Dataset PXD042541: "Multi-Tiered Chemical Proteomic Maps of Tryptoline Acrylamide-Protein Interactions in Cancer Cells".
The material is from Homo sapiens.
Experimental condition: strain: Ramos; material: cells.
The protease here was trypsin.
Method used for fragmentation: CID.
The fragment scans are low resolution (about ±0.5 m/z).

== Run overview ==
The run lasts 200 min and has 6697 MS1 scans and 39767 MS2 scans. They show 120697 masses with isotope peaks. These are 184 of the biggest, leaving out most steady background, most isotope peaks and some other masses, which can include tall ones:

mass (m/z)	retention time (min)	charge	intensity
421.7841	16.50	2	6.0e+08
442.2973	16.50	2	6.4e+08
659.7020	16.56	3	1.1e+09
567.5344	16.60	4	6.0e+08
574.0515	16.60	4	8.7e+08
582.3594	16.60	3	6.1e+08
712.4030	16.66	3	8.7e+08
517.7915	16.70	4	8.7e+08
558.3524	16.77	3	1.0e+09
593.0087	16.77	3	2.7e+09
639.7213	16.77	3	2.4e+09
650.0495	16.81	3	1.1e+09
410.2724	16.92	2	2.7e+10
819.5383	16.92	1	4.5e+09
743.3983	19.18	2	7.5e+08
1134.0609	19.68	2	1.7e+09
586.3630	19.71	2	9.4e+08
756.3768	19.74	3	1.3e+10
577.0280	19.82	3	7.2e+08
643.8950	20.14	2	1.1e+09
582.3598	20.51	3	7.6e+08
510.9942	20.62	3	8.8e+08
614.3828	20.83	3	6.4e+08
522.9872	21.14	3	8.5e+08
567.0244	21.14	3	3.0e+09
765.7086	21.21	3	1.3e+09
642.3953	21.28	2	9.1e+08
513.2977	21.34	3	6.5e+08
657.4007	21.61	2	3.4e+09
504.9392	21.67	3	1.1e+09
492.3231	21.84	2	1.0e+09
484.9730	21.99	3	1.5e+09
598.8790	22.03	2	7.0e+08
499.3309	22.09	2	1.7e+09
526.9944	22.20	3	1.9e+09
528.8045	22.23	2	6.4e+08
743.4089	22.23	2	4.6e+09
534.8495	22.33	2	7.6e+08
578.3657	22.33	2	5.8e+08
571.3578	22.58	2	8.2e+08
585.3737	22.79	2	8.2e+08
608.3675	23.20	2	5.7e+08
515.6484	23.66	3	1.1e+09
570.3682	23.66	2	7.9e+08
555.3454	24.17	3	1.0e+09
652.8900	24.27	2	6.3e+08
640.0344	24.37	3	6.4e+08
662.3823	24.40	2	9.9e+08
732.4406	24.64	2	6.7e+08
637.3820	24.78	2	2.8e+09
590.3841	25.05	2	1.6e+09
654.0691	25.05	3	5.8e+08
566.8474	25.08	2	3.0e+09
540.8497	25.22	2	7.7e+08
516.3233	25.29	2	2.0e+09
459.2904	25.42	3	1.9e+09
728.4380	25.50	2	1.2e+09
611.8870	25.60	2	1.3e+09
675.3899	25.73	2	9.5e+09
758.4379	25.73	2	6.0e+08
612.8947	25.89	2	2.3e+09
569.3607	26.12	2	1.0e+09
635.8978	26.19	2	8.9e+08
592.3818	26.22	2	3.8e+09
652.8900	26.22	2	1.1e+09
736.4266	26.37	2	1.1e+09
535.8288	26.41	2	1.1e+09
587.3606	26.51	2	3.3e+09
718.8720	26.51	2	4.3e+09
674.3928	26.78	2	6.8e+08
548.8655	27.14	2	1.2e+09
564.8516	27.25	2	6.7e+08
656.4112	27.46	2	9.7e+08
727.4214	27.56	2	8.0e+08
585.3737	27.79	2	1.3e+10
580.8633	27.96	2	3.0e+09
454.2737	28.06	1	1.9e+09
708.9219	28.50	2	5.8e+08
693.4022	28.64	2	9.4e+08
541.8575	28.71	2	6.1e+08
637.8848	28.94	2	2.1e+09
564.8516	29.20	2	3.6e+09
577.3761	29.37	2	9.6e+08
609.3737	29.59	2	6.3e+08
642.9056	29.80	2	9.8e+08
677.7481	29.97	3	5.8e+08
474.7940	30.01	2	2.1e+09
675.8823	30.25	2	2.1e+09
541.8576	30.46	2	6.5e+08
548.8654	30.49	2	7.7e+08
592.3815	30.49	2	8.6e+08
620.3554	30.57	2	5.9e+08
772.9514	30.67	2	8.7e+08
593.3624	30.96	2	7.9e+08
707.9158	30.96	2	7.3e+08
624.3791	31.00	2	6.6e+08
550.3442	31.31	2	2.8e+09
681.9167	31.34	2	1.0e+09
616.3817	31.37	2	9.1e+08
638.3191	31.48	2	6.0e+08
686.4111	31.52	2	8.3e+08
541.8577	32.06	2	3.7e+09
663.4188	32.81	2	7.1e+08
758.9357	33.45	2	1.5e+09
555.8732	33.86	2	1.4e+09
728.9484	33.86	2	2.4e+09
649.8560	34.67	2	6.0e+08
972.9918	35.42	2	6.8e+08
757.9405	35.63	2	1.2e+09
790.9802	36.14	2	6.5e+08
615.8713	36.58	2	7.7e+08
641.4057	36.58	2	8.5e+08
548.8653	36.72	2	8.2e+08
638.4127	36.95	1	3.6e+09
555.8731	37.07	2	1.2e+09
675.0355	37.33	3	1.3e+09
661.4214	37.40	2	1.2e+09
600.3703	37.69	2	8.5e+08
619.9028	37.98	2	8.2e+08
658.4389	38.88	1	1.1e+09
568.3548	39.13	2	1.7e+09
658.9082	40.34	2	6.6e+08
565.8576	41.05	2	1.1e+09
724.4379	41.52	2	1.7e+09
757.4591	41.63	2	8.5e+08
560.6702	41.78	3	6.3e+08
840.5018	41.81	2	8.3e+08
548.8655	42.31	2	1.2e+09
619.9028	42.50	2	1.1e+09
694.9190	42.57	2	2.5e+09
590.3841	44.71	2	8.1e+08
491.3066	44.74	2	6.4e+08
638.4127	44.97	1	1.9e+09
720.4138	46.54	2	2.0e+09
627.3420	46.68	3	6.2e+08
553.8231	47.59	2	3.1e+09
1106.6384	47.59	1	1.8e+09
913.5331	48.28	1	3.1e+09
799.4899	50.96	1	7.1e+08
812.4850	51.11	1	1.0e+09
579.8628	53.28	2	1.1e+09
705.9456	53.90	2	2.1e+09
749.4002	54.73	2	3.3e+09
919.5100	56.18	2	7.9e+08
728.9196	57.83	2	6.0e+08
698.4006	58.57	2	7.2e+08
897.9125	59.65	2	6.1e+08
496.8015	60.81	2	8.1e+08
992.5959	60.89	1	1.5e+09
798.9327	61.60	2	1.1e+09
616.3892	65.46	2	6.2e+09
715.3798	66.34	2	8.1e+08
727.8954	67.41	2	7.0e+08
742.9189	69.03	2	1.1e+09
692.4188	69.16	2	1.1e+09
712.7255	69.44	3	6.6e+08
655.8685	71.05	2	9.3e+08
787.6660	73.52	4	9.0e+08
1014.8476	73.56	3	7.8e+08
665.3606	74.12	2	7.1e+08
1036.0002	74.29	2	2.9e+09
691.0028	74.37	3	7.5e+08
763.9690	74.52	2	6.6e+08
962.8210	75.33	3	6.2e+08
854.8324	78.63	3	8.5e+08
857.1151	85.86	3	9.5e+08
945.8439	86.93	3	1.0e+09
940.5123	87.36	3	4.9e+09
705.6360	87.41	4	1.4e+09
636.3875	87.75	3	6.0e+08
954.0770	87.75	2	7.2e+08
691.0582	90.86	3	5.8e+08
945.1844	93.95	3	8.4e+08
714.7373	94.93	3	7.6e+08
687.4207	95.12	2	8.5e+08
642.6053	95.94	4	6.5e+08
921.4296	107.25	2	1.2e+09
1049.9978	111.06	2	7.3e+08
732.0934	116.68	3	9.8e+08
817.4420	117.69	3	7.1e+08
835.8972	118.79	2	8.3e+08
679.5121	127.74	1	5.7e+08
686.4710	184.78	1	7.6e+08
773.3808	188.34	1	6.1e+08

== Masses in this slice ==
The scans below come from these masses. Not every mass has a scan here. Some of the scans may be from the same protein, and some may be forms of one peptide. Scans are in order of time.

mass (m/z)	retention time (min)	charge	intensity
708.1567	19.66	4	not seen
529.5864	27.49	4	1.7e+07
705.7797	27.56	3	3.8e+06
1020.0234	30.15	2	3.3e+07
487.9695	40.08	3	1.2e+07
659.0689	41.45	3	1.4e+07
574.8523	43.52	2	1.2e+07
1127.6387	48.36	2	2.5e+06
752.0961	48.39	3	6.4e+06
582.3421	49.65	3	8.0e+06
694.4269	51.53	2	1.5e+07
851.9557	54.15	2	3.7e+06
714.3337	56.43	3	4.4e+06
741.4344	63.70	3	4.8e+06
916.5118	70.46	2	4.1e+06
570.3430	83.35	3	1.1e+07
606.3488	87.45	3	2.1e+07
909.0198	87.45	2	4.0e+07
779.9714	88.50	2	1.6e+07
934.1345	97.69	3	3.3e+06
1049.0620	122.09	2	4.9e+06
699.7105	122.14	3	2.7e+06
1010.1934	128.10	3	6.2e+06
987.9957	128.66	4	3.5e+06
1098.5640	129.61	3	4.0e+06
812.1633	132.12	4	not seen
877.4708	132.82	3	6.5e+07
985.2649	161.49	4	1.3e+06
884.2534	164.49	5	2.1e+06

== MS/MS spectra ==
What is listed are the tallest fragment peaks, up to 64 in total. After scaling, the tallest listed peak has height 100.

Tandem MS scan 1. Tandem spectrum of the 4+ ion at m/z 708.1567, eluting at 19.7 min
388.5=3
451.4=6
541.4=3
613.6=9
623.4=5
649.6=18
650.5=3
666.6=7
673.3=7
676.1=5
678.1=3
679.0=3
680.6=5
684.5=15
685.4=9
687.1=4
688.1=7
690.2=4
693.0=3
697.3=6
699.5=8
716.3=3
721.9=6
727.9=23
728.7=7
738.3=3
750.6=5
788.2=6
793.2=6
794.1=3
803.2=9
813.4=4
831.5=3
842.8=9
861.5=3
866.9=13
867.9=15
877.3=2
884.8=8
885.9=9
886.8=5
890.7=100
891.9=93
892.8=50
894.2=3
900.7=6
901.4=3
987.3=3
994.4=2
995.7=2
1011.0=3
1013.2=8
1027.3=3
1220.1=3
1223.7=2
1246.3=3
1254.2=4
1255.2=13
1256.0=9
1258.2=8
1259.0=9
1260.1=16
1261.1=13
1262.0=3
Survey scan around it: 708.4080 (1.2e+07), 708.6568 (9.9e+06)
Top hit: (tmtpro)-YTDEK(tmtpro)ETEGSK(tmtpro)PTK(tmtpro) [99%]
Peaks accounted for: {"y1": 451.4, "y6^2": 613.6, "y3": 649.6, "y3 iso1": 650.5, "y7^2": 678.1, "b3": 684.5, "b3 iso1": 685.4, "b11^3": 727.9, "y9^2": 793.2, "b8^2": 803.2, "b4": 813.4, "b9^2": 831.5}

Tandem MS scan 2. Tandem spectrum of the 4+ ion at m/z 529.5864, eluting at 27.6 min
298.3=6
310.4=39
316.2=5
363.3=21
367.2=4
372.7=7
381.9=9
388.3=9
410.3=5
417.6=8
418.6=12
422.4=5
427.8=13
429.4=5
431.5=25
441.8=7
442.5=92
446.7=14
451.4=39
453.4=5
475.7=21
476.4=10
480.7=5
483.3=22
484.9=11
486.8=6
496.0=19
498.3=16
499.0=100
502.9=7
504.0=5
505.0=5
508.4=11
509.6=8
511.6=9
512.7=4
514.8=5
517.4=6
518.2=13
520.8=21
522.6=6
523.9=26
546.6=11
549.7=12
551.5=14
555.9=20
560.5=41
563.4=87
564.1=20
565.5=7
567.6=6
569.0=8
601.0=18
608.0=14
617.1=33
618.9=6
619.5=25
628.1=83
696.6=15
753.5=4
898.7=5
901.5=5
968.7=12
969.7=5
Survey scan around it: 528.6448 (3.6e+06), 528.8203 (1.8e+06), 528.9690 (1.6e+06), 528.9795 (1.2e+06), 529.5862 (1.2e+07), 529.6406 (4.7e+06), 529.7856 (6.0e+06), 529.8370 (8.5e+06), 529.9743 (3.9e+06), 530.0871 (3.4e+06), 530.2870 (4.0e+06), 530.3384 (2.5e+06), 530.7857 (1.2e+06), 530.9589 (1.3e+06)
Top hit: VSELK(tmtpro)EELK(tmtpro)K(tmtpro) [99%]
Peaks accounted for: {"b3": 316.2, "b4": 429.4, "b5^2": 431.5, "y2^2": 442.5, "y1": 451.4, "b6^2": 496.0, "y3^2": 499.0, "b7-H2O^2": 551.5, "b9^3": 555.9, "b7^2": 560.5, "y6^3 or y4^2": 563.4, "y7^3": 601.0, "b8-H2O^2": 608.0, "b8^2": 617.1, "y5^2": 628.1}

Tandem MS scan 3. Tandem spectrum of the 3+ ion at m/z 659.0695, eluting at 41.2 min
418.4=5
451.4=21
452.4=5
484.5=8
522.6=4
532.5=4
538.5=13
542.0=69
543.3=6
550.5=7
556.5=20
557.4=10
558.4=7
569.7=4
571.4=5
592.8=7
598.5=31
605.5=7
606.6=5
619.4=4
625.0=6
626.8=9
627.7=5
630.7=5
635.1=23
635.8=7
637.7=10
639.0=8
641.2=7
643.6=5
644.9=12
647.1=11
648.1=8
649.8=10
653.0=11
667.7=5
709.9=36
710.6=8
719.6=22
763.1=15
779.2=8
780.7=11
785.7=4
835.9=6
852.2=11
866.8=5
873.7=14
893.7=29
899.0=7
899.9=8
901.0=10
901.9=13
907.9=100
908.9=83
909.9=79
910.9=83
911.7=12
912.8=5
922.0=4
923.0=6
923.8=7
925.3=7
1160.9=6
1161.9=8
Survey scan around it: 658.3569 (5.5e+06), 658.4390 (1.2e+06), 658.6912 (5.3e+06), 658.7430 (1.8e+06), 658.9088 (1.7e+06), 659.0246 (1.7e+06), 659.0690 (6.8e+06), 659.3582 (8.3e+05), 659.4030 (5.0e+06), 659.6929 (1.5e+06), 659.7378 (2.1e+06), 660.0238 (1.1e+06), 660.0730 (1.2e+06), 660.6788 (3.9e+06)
Top hit: (tmtpro)-TK(tmtpro)EDILESK(tmtpro) [99%]
Peaks accounted for: {"y1": 451.4, "y1 iso1": 452.4, "y2": 538.5, "b4^2": 542.0, "y7^2": 569.7, "b5^2": 598.5, "y3": 667.7, "b7-H2O^2": 710.6, "b7^2": 719.6, "b8^2": 763.1, "y4": 780.7, "y8^2": 785.7, "y5": 893.7}

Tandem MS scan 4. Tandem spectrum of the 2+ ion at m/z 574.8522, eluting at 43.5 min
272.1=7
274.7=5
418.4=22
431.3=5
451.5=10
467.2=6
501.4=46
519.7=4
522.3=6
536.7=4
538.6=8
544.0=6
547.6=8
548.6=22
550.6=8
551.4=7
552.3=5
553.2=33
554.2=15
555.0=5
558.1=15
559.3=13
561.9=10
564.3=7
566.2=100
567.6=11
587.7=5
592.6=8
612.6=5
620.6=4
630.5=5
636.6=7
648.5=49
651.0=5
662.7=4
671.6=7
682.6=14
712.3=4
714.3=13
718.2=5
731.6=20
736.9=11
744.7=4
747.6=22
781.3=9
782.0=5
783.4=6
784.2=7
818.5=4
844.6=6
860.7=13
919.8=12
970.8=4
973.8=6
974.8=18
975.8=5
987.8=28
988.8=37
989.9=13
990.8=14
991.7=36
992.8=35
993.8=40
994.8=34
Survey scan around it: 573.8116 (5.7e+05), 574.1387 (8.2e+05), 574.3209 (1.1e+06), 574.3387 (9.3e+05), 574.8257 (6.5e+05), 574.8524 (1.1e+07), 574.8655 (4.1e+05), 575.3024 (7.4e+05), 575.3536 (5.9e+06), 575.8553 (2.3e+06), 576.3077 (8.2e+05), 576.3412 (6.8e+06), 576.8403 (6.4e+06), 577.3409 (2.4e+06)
Top hit: (tmtpro)-LTEVLNR [98%]
Peaks accounted for: {"b1": 418.4, "y4": 501.4, "parent-H2O^2": 566.2, "y5-H2O": 612.6, "a3": 620.6, "b3": 648.5, "y6": 731.6, "b4": 747.6, "b5": 860.7, "b6": 974.8, "b6 iso1": 975.8}

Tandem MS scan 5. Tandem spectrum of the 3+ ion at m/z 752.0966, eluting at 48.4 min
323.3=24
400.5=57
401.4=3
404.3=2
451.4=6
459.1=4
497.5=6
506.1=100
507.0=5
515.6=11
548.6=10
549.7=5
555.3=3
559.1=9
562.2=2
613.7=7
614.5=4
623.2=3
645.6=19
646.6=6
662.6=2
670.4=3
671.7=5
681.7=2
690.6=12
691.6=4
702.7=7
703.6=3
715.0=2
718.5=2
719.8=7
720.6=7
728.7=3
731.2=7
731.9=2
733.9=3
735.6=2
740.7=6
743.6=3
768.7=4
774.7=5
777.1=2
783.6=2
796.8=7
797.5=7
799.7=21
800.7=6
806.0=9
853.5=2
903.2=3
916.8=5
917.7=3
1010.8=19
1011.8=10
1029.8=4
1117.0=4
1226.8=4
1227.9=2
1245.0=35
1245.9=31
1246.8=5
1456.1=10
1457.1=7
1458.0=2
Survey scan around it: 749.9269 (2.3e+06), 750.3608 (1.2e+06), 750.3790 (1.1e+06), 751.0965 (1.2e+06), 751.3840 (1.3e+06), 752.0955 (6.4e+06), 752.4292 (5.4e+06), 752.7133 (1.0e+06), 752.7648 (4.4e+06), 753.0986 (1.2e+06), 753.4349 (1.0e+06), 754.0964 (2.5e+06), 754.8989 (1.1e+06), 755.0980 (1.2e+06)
Top hit: (tmtpro)-VQGTPELSQPNPGPPK(tmtpro) [99%]
Peaks accounted for: {"y3^2": 323.3, "y5^2": 400.5, "y1": 451.4, "y7^2": 506.1, "b2-NH3 or b7^2": 515.6, "y2": 548.6, "y2 iso1": 549.7, "b8^2": 559.1, "y9^2": 613.7, "b9^2": 623.2, "y3": 645.6, "y3 iso1": 646.6, "b10^2": 671.7, "b4": 690.6, "b4 iso1": 691.6, "y4": 702.7, "y4 iso1": 703.6, "b11^2": 728.7, "b12^2": 777.1, "y5": 799.7, "y5 iso1": 800.7, "b6": 916.8, "b6 iso1": 917.7, "y7": 1010.8, "b7": 1029.8, "b9": 1245.0, "b9 iso1": 1245.9, "b11": 1456.1, "b11 iso1": 1457.1}

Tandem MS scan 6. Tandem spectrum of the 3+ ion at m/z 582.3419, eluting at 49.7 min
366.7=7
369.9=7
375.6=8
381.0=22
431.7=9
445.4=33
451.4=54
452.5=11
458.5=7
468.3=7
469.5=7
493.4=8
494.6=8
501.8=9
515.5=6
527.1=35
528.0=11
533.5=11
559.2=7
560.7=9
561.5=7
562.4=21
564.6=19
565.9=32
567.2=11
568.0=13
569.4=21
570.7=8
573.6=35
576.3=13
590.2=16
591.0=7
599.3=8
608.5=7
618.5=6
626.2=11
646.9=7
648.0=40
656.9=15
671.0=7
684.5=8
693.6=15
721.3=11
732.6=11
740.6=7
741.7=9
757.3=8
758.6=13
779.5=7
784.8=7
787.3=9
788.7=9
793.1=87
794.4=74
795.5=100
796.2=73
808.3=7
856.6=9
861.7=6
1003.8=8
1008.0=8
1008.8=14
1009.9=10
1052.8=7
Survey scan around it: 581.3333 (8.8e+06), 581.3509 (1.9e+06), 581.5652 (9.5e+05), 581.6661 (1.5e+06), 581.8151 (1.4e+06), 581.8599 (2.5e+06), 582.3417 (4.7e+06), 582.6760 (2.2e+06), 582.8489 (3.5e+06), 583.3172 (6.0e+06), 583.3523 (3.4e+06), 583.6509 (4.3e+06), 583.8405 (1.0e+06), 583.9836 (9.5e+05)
Top hit: (tmtpro)-RGLEEYLEK(tmtpro) [90%]
Peaks accounted for: {"b4^2": 381.0, "b5^2": 445.4, "y1": 451.4, "y1 iso1": 452.5, "y5^2": 493.4, "b6^2": 527.1, "y2-H2O": 562.4, "b8^2": 648.0, "y3": 693.6, "y4": 856.6}

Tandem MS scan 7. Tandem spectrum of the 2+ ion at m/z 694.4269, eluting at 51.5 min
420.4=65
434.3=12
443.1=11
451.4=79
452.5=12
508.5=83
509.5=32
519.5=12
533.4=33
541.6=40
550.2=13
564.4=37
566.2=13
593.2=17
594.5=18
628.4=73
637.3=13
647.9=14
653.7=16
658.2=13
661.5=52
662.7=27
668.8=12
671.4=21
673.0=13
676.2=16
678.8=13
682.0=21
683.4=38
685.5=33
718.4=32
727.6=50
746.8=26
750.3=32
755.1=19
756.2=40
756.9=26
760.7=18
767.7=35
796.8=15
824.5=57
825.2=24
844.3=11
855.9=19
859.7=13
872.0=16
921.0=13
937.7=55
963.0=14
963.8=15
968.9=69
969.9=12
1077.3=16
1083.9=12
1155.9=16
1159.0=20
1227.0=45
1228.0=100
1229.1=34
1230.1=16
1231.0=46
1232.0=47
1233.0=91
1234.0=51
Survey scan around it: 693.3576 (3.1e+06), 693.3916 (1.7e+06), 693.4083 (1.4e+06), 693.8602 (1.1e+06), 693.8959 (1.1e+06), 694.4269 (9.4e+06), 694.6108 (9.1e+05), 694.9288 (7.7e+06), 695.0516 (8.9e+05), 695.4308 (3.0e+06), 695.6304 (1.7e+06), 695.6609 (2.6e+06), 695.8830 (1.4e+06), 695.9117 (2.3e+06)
Top hit: (tmtpro)-EVFSGIK(tmtpro) [85%]
Peaks accounted for: {"b1": 434.3, "y1": 451.4, "y1 iso1": 452.5, "b2": 533.4, "y2": 564.4, "parent-H2O^2": 685.5, "b5": 824.5, "y5": 855.9, "b6": 937.7}

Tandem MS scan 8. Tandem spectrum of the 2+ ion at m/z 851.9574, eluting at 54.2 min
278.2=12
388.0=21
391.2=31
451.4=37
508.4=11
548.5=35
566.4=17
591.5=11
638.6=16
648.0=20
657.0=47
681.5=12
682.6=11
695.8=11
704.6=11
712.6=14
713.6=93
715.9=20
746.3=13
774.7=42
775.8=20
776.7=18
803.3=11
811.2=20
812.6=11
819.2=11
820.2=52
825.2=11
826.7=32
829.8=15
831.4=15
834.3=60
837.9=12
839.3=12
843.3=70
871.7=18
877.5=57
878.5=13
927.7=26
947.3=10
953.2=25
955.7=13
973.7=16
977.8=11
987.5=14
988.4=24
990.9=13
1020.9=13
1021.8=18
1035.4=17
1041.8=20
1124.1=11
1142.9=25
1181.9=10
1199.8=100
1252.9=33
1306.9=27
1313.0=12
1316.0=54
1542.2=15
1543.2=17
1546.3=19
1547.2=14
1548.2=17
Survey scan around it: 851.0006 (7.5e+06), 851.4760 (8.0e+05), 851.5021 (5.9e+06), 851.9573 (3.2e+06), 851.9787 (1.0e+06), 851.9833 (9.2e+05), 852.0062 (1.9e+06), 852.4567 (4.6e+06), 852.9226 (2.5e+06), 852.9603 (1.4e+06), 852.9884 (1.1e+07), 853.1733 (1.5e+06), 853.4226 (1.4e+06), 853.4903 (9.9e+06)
Top hit: YNILGTNTIM(ox)DK(tmtpro) [99%]
Peaks accounted for: {"b2": 278.2, "b3": 391.2, "y1": 451.4, "y2-H2O": 548.5, "y2": 566.4, "y9^2": 657.0, "y3": 713.6, "y4": 826.7, "parent-H2O^2": 843.3, "b8": 877.5, "b8 iso1": 878.5, "y5": 927.7, "b9-NH3": 973.7, "b9": 990.9, "y6": 1041.8, "y7": 1142.9, "y8-H2O": 1181.9, "y8": 1199.8, "b11": 1252.9, "y9": 1313.0}

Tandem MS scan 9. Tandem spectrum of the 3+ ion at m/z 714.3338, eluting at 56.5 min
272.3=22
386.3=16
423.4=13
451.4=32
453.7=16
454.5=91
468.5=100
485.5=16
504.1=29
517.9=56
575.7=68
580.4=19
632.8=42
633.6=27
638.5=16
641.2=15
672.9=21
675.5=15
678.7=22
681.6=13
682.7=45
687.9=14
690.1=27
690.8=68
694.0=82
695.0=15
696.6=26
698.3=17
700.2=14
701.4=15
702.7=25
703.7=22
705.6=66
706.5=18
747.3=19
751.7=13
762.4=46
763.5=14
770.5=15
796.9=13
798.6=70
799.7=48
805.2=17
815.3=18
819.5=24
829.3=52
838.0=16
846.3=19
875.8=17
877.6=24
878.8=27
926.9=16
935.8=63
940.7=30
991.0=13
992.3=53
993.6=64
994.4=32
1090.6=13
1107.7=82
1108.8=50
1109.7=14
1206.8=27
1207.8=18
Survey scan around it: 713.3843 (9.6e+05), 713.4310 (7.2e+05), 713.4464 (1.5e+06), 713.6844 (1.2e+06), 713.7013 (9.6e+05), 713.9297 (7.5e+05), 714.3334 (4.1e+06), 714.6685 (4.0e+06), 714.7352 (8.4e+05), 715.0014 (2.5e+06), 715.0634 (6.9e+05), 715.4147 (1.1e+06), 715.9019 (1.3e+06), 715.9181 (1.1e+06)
Top hit: (tmtpro)-WFC(cam)HVDDDNYVNPR [99%]
Peaks accounted for: {"y2": 272.3, "y3": 386.3, "b4^2 or y4-NH3": 468.5, "y4": 485.5, "b5^2": 517.9, "b6^2": 575.7, "b7^2": 632.8, "b2": 638.5, "b8-H2O^2": 681.6, "y6": 762.4, "y6 iso1": 763.5, "b3": 798.6, "b10^2": 829.3, "y7": 877.6, "b11^2": 878.8, "b12^2": 935.8, "y9": 1107.7, "y9 iso1": 1108.8, "y10": 1206.8, "y10 iso1": 1207.8}

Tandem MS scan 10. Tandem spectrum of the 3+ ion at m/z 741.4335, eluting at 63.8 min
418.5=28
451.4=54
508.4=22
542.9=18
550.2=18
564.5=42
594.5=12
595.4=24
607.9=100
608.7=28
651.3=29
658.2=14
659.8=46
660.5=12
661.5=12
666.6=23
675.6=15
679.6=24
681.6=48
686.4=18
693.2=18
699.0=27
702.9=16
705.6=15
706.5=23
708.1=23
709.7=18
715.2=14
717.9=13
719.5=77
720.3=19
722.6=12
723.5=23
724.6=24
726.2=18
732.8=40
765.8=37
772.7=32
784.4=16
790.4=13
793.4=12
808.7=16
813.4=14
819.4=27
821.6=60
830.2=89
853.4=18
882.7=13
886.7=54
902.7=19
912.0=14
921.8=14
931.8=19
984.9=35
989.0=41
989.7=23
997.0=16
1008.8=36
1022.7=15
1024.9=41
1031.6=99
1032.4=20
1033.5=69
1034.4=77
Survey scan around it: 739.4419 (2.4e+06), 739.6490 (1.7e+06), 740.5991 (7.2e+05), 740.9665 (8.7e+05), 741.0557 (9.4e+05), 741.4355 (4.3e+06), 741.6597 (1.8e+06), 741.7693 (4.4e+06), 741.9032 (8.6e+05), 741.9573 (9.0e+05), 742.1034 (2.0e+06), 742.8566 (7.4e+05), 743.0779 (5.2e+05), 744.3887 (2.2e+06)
Top hit: (tmtpro)-K(tmtpro)SFQDSLEDIK(tmtpro) [95%]
Peaks accounted for: {"y1": 451.4, "y2": 564.5, "b5^2": 607.9, "y3-H2O": 661.5, "y3": 679.6, "b7^2": 708.1, "a1": 709.7, "b8^2": 772.7, "y4": 808.7, "b9^2": 830.2, "b10^2": 886.7, "y5": 921.8, "y6": 1008.8}

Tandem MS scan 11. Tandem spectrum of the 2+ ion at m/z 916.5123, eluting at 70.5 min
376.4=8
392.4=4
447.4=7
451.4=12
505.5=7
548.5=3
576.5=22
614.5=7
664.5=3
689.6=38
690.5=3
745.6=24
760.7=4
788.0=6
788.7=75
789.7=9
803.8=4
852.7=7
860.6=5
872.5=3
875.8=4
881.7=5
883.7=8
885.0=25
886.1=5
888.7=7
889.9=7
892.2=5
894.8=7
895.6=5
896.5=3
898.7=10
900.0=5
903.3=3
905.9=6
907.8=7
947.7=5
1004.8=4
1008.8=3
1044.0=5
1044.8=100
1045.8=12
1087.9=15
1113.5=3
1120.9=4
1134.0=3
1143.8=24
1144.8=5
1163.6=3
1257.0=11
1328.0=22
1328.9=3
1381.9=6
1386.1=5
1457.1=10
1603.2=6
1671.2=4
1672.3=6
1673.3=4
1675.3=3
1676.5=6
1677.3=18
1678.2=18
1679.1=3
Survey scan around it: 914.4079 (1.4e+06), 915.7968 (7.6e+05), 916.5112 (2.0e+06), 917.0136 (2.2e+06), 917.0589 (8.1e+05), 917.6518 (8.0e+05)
Top hit: (tmtpro)-AAEIVPSDMYK(tmtpro) [99%]
Peaks accounted for: {"b1": 376.4, "b2": 447.4, "y1": 451.4, "a3": 548.5, "b3": 576.5, "y2": 614.5, "b4": 689.6, "b4 iso1": 690.5, "y3": 745.6, "a5": 760.7, "b5": 788.7, "b5 iso1": 789.7, "y4": 860.6, "parent-H2O^2": 907.8, "y5": 947.7, "y6": 1044.8, "y6 iso1": 1045.8, "b8": 1087.9, "y7": 1143.8, "y7 iso1": 1144.8, "y8": 1257.0, "b10": 1381.9, "y10": 1457.1}

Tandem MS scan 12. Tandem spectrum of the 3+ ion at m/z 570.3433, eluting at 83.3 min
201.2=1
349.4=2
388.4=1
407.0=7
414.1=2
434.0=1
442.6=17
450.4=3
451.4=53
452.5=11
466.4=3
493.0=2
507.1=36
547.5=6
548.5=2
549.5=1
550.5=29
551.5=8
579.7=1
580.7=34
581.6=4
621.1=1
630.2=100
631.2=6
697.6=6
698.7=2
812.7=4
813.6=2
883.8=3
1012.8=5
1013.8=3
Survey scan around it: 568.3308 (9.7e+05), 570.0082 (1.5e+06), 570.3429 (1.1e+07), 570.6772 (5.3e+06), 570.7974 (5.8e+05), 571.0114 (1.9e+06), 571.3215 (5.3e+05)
Top hit: (tmtpro)-ELPPAAEFVK(tmtpro) [99%]
Peaks accounted for: {"y3^2": 349.4, "b5^2": 407.0, "b6^2": 442.6, "y1": 451.4, "y1 iso1": 452.5, "b7^2": 507.1, "b2": 547.5, "b2 iso1": 548.5, "y2": 550.5, "y2 iso1": 551.5, "b8^2": 580.7, "b9^2": 630.2, "y3": 697.6, "y3 iso1": 698.7, "b5": 812.7, "b5 iso1": 813.6, "b6": 883.8, "b7": 1012.8, "b7 iso1": 1013.8}

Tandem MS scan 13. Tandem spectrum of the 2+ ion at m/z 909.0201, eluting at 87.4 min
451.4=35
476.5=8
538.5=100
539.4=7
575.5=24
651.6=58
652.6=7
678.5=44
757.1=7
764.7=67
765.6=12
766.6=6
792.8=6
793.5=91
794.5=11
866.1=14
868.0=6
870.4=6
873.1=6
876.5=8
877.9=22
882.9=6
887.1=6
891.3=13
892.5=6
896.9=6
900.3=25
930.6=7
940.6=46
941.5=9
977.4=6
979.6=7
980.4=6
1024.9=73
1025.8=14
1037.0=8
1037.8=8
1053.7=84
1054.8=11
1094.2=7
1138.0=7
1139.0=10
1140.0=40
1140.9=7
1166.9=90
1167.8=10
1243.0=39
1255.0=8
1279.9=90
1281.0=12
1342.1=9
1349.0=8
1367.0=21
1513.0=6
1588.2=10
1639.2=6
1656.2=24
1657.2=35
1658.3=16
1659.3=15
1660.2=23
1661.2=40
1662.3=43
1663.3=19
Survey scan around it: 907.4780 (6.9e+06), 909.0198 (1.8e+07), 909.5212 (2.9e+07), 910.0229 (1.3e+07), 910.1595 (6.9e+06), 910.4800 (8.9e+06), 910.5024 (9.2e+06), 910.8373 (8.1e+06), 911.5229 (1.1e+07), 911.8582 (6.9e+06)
Top hit: (tmtpro)-GNSDDFILISK(tmtpro) [99%]
Peaks accounted for: {"y1": 451.4, "b2": 476.5, "y2": 538.5, "y2 iso1": 539.4, "y3": 651.6, "y3 iso1": 652.6, "b4": 678.5, "y4": 764.7, "y4 iso1": 765.6, "b5": 793.5, "b5 iso1": 794.5, "y5": 877.9, "parent-H2O^2": 900.3, "b6": 940.6, "b6 iso1": 941.5, "y6": 1024.9, "y6 iso1": 1025.8, "b7": 1053.7, "b7 iso1": 1054.8, "y7": 1140.0, "y7 iso1": 1140.9, "b8": 1166.9, "b8 iso1": 1167.8, "y8": 1255.0, "b9": 1279.9, "b9 iso1": 1281.0, "y9": 1342.1, "b10-H2O": 1349.0, "b10": 1367.0}

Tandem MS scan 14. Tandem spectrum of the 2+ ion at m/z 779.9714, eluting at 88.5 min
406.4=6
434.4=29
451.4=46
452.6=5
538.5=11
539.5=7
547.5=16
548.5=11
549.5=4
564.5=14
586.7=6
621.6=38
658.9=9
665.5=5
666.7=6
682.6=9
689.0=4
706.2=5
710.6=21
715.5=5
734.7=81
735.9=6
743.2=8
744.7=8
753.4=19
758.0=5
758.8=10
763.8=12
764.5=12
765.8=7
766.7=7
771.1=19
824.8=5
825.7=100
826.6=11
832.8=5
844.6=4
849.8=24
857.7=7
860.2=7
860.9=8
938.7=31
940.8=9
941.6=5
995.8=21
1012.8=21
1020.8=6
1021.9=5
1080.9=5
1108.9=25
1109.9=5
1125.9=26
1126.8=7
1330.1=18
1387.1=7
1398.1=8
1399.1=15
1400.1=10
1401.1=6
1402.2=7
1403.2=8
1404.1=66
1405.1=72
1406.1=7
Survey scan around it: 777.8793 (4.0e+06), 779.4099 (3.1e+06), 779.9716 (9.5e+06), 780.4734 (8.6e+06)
Top hit: (tmtpro)-ELYDLGLK(tmtpro) [99%]
Peaks accounted for: {"a1": 406.4, "b1": 434.4, "y1": 451.4, "y1 iso1": 452.6, "b2": 547.5, "y2": 564.5, "y3": 621.6, "a3": 682.6, "b3": 710.6, "y4": 734.7, "y4 iso1": 735.9, "parent-H2O^2": 771.1, "b4": 825.7, "b4 iso1": 826.6, "y5": 849.8, "b5": 938.7, "b6": 995.8, "y6": 1012.8, "a7": 1080.9, "b7": 1108.9, "b7 iso1": 1109.9, "y7": 1125.9, "y7 iso1": 1126.8}

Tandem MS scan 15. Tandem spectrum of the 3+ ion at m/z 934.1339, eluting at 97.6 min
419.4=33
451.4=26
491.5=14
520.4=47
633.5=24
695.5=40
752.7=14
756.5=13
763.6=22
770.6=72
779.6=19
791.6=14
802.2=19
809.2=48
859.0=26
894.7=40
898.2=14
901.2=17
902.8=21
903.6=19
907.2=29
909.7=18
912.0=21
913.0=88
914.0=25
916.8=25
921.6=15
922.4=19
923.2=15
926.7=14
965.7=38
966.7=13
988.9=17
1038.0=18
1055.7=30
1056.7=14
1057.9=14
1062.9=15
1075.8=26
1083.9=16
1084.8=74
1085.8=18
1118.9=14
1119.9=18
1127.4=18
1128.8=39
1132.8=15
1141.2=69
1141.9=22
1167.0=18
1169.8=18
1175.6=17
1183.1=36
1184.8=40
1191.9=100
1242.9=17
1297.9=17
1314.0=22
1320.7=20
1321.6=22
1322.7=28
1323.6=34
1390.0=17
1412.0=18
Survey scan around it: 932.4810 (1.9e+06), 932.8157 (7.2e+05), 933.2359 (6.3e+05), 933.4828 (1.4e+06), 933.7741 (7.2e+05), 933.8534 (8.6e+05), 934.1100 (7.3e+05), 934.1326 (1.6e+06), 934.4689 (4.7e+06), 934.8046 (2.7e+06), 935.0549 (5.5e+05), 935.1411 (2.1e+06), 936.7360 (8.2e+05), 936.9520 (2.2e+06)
Top hit: (tmtpro)-SVSSNDAYNFNLEEGVHLTPFR [99%]
Peaks accounted for: {"y3": 419.4, "b2": 491.5, "y4": 520.4, "y5": 633.5, "b10^2": 695.5, "b11^2 or y6-H2O": 752.7, "y6": 770.6, "b5": 779.6, "b12^2": 809.2, "b6": 894.7, "y15-H2O^2 or y8-NH3": 909.7, "y8": 926.7, "b7": 965.7, "y9": 1055.7, "y9 iso1": 1056.7, "b17-H2O^2": 1075.8, "b17^2": 1084.8, "b8": 1128.8, "b18^2": 1141.2, "y10": 1184.8, "b19^2": 1191.9, "b9": 1242.9, "y11": 1297.9, "b21^2": 1314.0, "y12": 1412.0}

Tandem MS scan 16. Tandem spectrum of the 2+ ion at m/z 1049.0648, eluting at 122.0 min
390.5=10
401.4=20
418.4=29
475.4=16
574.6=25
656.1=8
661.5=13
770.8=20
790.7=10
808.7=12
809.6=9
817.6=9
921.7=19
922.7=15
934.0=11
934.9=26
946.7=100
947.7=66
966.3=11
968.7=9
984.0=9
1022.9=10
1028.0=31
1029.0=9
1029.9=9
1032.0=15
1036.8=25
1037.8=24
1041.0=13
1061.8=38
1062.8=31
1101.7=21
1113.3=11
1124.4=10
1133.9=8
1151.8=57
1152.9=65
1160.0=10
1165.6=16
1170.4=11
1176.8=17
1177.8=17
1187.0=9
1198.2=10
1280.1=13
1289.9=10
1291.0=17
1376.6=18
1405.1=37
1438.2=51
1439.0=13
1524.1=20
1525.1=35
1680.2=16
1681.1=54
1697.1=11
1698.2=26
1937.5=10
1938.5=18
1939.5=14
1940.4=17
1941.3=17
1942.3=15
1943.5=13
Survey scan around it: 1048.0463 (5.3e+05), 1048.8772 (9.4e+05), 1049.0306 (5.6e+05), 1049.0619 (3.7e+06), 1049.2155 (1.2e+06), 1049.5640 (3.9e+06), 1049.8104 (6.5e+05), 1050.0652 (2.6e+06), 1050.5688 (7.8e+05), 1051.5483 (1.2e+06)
Top hit: (tmtpro)-IGVSFIDDGSNATDLLR [99%]
Peaks accounted for: {"a1": 390.5, "y3": 401.4, "b1": 418.4, "b2": 475.4, "b3": 574.6, "b4": 661.5, "b5-H2O": 790.7, "b5": 808.7, "b6": 921.7, "y9": 946.7, "y9 iso1": 947.7, "b7": 1036.8, "y10": 1061.8, "y10 iso1": 1062.8, "b8-H2O": 1133.9, "b8": 1151.8, "y11": 1176.8, "y12": 1289.9, "b14": 1697.1}

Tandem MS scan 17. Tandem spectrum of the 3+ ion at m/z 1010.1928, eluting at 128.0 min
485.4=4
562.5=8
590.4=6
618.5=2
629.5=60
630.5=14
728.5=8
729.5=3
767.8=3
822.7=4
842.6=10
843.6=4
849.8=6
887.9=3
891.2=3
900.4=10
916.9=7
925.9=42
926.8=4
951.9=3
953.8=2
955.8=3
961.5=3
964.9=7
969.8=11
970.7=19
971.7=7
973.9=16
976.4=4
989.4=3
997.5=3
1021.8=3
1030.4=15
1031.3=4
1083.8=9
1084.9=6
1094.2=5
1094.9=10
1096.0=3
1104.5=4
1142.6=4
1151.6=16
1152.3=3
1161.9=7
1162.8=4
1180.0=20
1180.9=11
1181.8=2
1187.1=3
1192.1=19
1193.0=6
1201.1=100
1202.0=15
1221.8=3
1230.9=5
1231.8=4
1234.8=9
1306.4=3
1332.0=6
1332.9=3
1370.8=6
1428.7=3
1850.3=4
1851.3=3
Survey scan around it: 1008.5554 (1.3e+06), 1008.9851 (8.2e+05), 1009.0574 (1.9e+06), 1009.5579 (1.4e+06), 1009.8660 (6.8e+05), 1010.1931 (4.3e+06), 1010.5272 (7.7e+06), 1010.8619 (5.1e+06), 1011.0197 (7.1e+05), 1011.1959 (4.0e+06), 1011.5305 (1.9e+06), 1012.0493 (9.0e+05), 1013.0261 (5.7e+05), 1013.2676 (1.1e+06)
Top hit: EK(tmtpro)PYFPIPEEYTFIQNVPLEDR [99%]
Peaks accounted for: {"b5^2": 485.4, "b2": 562.5, "y5": 629.5, "y5 iso1": 630.5, "y6": 728.5, "y6 iso1": 729.5, "b4": 822.7, "y7": 842.6, "y7 iso1": 843.6, "b11^2": 849.8, "b12-H2O^2": 891.2, "b12^2": 900.4, "y15^2": 925.9, "y8-NH3": 953.8, "b5": 969.8, "y8": 970.7, "y8 iso1": 971.7, "b13^2": 973.9, "b14^2": 1030.4, "y9": 1083.8, "y9 iso1": 1084.9, "b15^2": 1094.2, "y18^2": 1104.5, "b16^2": 1151.6, "b7-H2O": 1161.9, "b7": 1180.0, "b7 iso1": 1180.9, "y10": 1230.9, "y10 iso1": 1231.8, "y11": 1332.0, "y11 iso1": 1332.9, "y15": 1850.3, "y15 iso1": 1851.3}

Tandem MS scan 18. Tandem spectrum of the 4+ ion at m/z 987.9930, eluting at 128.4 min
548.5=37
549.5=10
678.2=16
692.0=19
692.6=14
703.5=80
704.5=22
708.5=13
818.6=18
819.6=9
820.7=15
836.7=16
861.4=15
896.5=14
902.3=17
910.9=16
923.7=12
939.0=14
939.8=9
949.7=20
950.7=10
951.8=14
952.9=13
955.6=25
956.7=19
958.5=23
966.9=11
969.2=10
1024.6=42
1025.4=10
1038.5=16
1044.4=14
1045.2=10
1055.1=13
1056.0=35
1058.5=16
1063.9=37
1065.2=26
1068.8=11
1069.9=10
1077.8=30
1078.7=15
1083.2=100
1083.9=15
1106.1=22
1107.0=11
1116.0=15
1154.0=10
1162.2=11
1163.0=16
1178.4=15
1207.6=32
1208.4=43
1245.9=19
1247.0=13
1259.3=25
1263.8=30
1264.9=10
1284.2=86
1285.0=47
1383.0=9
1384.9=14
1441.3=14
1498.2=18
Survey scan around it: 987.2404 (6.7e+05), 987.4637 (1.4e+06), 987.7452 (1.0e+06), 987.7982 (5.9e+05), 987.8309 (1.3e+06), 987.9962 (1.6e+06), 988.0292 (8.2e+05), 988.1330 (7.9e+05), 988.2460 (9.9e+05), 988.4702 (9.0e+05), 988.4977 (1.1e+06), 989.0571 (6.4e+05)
Top hit: (tmtpro)-LWSEEQPAHPLQ(deam)VGAVYLGEEELLHDPMGQDR [85%]
Peaks accounted for: {"y6": 703.5, "y6 iso1": 704.5, "y7": 818.6, "y7 iso1": 819.6, "b4": 820.7, "b5": 949.7, "b5 iso1": 950.7, "y16^2": 951.8, "y8": 955.6, "y8 iso1": 956.7, "b16^2": 1024.6, "y19^2": 1065.2, "y9": 1068.8, "b6": 1077.8, "b6 iso1": 1078.7, "b26^3": 1083.2, "b18-H2O^2": 1154.0, "b18^2": 1163.0, "b8": 1245.9, "b8 iso1": 1247.0, "y23^2": 1284.2, "b9": 1383.0, "b22^2": 1384.9, "b24^2": 1498.2}

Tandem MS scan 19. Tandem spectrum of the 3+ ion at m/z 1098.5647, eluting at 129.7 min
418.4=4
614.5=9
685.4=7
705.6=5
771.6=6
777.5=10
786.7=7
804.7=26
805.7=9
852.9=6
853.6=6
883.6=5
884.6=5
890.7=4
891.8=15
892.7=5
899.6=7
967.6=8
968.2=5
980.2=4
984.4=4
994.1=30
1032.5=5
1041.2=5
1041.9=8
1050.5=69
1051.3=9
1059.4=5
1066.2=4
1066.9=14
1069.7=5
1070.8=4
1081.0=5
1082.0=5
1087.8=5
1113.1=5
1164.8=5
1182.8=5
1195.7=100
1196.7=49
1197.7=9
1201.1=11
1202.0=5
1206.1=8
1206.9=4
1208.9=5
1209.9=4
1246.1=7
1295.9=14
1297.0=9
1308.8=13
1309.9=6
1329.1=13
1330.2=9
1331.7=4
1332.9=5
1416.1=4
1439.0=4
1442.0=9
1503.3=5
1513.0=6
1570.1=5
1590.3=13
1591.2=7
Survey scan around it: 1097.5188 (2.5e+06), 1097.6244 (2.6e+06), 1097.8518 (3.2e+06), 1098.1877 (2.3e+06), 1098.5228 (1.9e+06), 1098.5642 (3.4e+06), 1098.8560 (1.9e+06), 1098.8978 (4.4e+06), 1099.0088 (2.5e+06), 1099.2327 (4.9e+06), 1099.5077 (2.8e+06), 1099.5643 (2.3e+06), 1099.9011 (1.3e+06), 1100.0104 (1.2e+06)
Top hit: (tmtpro)-LSTVVSPVIQSSSPEGLIPMDTDSESASR [99%]
Peaks accounted for: {"b4": 705.6, "b5-H2O": 786.7, "b5 or y15^2": 804.7, "b6": 891.8, "b6 iso1": 892.7, "y9": 967.6, "b18^2": 1050.5, "b8": 1087.8, "y11": 1195.7, "y11 iso1": 1196.7, "b9": 1201.1, "b9 iso1": 1202.0, "y12": 1308.8, "y12 iso1": 1309.9, "b10": 1329.1, "b10 iso1": 1330.2, "b11": 1416.1, "y28^2": 1439.0, "b13": 1590.3, "b13 iso1": 1591.2}

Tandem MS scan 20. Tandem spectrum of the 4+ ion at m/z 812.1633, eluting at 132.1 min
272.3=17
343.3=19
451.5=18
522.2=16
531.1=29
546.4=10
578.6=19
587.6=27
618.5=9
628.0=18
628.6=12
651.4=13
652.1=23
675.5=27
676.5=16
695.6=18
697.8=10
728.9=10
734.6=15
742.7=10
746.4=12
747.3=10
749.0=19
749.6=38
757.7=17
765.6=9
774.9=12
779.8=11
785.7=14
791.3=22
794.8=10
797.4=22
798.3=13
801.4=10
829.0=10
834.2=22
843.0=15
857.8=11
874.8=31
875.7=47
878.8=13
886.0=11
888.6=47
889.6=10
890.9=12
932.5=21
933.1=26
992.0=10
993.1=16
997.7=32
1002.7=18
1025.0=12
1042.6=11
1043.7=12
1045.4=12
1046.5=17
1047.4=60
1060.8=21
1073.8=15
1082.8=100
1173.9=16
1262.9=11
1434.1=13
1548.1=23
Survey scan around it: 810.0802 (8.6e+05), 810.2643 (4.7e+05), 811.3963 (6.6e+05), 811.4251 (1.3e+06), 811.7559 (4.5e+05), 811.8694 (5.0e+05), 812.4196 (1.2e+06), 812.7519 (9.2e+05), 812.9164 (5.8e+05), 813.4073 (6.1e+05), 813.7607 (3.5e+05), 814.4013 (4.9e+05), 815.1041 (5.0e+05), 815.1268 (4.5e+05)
Top hit: (tmtpro)-IAEFGGYIVQNPGPDTYC(cam)VIAGSENIR picked at isotope +1 [90%]
Peaks accounted for: {"y4": 531.1, "b3 or y5": 618.5, "y6": 675.5, "y7": 746.4, "y13^2": 749.6, "b4": 765.6, "b14^2 or y16^2": 874.8, "b7": 1042.6, "y19^2": 1045.4}

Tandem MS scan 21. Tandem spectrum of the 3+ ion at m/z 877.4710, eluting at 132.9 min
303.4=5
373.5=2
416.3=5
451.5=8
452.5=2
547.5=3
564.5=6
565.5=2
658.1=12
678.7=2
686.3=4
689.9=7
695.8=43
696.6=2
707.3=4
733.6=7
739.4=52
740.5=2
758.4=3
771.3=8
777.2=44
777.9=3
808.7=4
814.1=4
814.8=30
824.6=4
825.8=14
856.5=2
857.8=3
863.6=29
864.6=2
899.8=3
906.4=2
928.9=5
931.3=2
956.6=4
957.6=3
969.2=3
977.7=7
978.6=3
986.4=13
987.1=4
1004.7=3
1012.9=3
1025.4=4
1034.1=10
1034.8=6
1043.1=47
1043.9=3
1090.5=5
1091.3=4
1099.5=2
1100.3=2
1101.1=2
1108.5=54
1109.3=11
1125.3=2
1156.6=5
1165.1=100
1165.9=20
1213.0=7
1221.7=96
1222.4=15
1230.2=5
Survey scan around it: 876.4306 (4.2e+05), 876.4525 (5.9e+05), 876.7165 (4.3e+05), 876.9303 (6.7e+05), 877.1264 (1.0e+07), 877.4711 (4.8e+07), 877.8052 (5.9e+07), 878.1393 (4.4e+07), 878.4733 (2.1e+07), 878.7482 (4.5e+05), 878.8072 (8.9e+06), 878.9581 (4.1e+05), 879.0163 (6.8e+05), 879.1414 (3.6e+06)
Top hit: no peptide assigned

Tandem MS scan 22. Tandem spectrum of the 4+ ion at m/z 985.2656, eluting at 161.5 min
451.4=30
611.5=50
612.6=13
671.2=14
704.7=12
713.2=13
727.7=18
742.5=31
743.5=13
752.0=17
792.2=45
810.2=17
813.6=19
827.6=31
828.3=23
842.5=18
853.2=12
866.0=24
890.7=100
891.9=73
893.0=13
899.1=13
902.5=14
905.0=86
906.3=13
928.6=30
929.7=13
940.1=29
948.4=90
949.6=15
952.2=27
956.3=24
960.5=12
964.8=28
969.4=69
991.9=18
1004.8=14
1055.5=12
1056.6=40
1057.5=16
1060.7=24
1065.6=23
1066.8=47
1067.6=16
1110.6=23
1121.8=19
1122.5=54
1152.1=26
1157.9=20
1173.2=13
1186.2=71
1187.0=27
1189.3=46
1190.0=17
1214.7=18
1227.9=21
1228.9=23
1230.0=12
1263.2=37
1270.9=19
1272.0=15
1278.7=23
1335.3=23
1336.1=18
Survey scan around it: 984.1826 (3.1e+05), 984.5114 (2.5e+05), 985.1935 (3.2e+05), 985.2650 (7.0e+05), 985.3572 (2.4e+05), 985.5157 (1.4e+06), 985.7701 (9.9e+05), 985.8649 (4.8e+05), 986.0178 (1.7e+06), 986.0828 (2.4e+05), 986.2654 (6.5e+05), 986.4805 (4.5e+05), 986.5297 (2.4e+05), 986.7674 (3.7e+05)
Top hit: (tmtpro)-K(tmtpro)ESEEELEAQISFLQGQLNDLDAMC(cam)K(tmtpro) [99%]
Peaks accounted for: {"y1": 451.4, "y2": 611.5, "y2 iso1": 612.6, "b6^2": 671.2, "b7^2": 727.7, "y3": 742.5, "y3 iso1": 743.5, "b8^2": 792.2, "y4": 813.6, "b9^2": 827.6, "y5": 928.6, "y5 iso1": 929.7, "b11^2": 948.4, "b12^2": 991.9, "b14^2": 1121.8, "y8": 1270.9, "y8 iso1": 1272.0}

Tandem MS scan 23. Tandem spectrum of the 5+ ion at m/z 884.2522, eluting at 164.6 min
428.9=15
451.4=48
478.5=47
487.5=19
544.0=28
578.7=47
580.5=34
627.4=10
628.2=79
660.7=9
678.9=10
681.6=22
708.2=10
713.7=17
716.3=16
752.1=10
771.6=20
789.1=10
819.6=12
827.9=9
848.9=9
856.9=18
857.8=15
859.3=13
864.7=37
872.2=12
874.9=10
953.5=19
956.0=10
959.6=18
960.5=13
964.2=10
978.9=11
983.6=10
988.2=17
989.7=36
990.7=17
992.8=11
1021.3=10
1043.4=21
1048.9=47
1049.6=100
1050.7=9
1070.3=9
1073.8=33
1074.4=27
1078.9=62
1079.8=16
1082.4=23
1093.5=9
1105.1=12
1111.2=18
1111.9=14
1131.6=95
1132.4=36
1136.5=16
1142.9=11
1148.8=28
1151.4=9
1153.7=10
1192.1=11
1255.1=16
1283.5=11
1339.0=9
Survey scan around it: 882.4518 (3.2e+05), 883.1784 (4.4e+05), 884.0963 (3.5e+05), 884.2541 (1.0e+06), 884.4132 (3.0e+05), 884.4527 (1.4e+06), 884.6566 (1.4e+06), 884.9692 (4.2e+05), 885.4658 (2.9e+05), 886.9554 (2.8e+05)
Top hit: (tmtpro)-ELILTVLSVPPHEADNLDPSDDSLGQSFYDYTEK(tmtpro) picked at isotope +1 [80%] or (tmtpro)-ELILTVLSVPPHEADN(deam)LDPSDDSLGQSFYDYTEK(tmtpro) [5%]
The 1 Da shift has two readings: isotope or deamidation.
Peaks accounted for, taking the likeliest candidate: {"y1": 451.4, "y2": 580.5, "b3": 660.7, "y3": 681.6, "y10^2": 771.6, "y5": 959.6, "y5 iso1": 960.5, "y25^3": 1048.9, "b17^2": 1073.8, "y16^2": 1078.9, "y27^3": 1111.2, "b18^2": 1131.6, "y17^2": 1136.5, "y28^3": 1148.8}

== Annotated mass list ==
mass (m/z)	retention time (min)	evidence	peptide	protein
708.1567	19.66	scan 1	(tmtpro)-YTDEK(tmtpro)ETEGSK(tmtpro)PTK(tmtpro)	SGO1
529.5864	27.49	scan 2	VSELK(tmtpro)EELK(tmtpro)K(tmtpro)	HNRNPU
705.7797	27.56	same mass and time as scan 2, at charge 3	VSELK(tmtpro)EELK(tmtpro)K(tmtpro)	HNRNPU
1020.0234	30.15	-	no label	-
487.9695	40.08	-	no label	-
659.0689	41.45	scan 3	(tmtpro)-TK(tmtpro)EDILESK(tmtpro)	SGO1
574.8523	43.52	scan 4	(tmtpro)-LTEVLNR	THADA (or a close relative)
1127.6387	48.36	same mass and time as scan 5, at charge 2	(tmtpro)-VQGTPELSQPNPGPPK(tmtpro)	MFNG
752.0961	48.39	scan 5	(tmtpro)-VQGTPELSQPNPGPPK(tmtpro)	MFNG
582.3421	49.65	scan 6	(tmtpro)-RGLEEYLEK(tmtpro)	SNX27
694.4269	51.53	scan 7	(tmtpro)-EVFSGIK(tmtpro)	LIG4
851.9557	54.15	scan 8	YNILGTNTIM(ox)DK(tmtpro)	HNRNPU
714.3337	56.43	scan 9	(tmtpro)-WFC(cam)HVDDDNYVNPR	MFNG
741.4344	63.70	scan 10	(tmtpro)-K(tmtpro)SFQDSLEDIK(tmtpro)	SGO1
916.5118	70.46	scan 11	(tmtpro)-AAEIVPSDMYK(tmtpro)	LIG4
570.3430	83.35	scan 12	(tmtpro)-ELPPAAEFVK(tmtpro)	THADA
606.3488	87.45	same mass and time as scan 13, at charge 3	(tmtpro)-GNSDDFILISK(tmtpro)	TBC1D5
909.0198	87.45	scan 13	(tmtpro)-GNSDDFILISK(tmtpro)	TBC1D5
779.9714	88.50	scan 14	(tmtpro)-ELYDLGLK(tmtpro)	LIG4
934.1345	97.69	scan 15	(tmtpro)-SVSSNDAYNFNLEEGVHLTPFR	SGO1
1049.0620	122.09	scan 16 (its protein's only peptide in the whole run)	(tmtpro)-IGVSFIDDGSNATDLLR	RBM45 (rests on one peptide)
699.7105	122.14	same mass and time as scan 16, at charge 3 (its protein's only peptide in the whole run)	(tmtpro)-IGVSFIDDGSNATDLLR	RBM45 (rests on one peptide)
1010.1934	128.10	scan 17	EK(tmtpro)PYFPIPEEYTFIQNVPLEDR	HNRNPU
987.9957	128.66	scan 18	(tmtpro)-LWSEEQPAHPLQ(deam)VGAVYLGEEELLHDPMGQDR	TXNDC15
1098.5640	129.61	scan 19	(tmtpro)-LSTVVSPVIQSSSPEGLIPMDTDSESASR	THADA
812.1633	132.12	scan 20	(tmtpro)-IAEFGGYIVQNPGPDTYC(cam)VIAGSENIR picked at isotope +1	LIG4
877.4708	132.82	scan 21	no label	-
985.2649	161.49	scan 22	(tmtpro)-K(tmtpro)ESEEELEAQISFLQGQLNDLDAMC(cam)K(tmtpro)	TBC1D5
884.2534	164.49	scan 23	(tmtpro)-ELILTVLSVPPHEADNLDPSDDSLGQSFYDYTEK(tmtpro) picked at isotope +1 (uncertain)	SNX27

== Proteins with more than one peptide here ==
- Scans 1, 3, 10 and 15: 4 peptides of Shugoshin 1 (SGO1, Q5FBB7). These scans cover residues 9-19, 268-276, 328-349 and 411-424 of its 561 residues.
- Scans 2, 8 and 17: 3 peptides of Heterogeneous nuclear ribonucleoprotein U (HNRNPU, Q00839). These scans cover residues 13-22, 463-484 and 525-536 of its 825 residues.
- Scans 4, 12 and 19: 3 peptides of tRNA (32-2'-O)-methyltransferase regulator THADA (THADA, Q6YHU6). These scans cover residues 959-987, 1119-1125 and 1888-1897 of its 1953 residues. 1 of the peptides could also come from a close relative.
- Scans 5 and 9: 2 peptides of Beta-1,3-N-acetylglucosaminyltransferase manic fringe (MFNG, O00587). These scans cover residues 35-50 and 137-150 of its 321 residues.
- Scans 6 and 23: 2 peptides of Sorting nexin-27 (SNX27, Q96L92). These scans cover residues 127-160 and 237-245 of its 541 residues.
- Scans 7, 11, 14 and 20: 4 peptides of DNA ligase 4 (LIG4, P49917). These scans cover residues 514-521, 561-571, 682-708 and 776-782 of its 911 residues.
- Scans 13 and 22: 2 peptides of TBC1 domain family member 5 (TBC1D5, Q92609). These scans cover residues 582-607 and 710-720 of its 795 residues.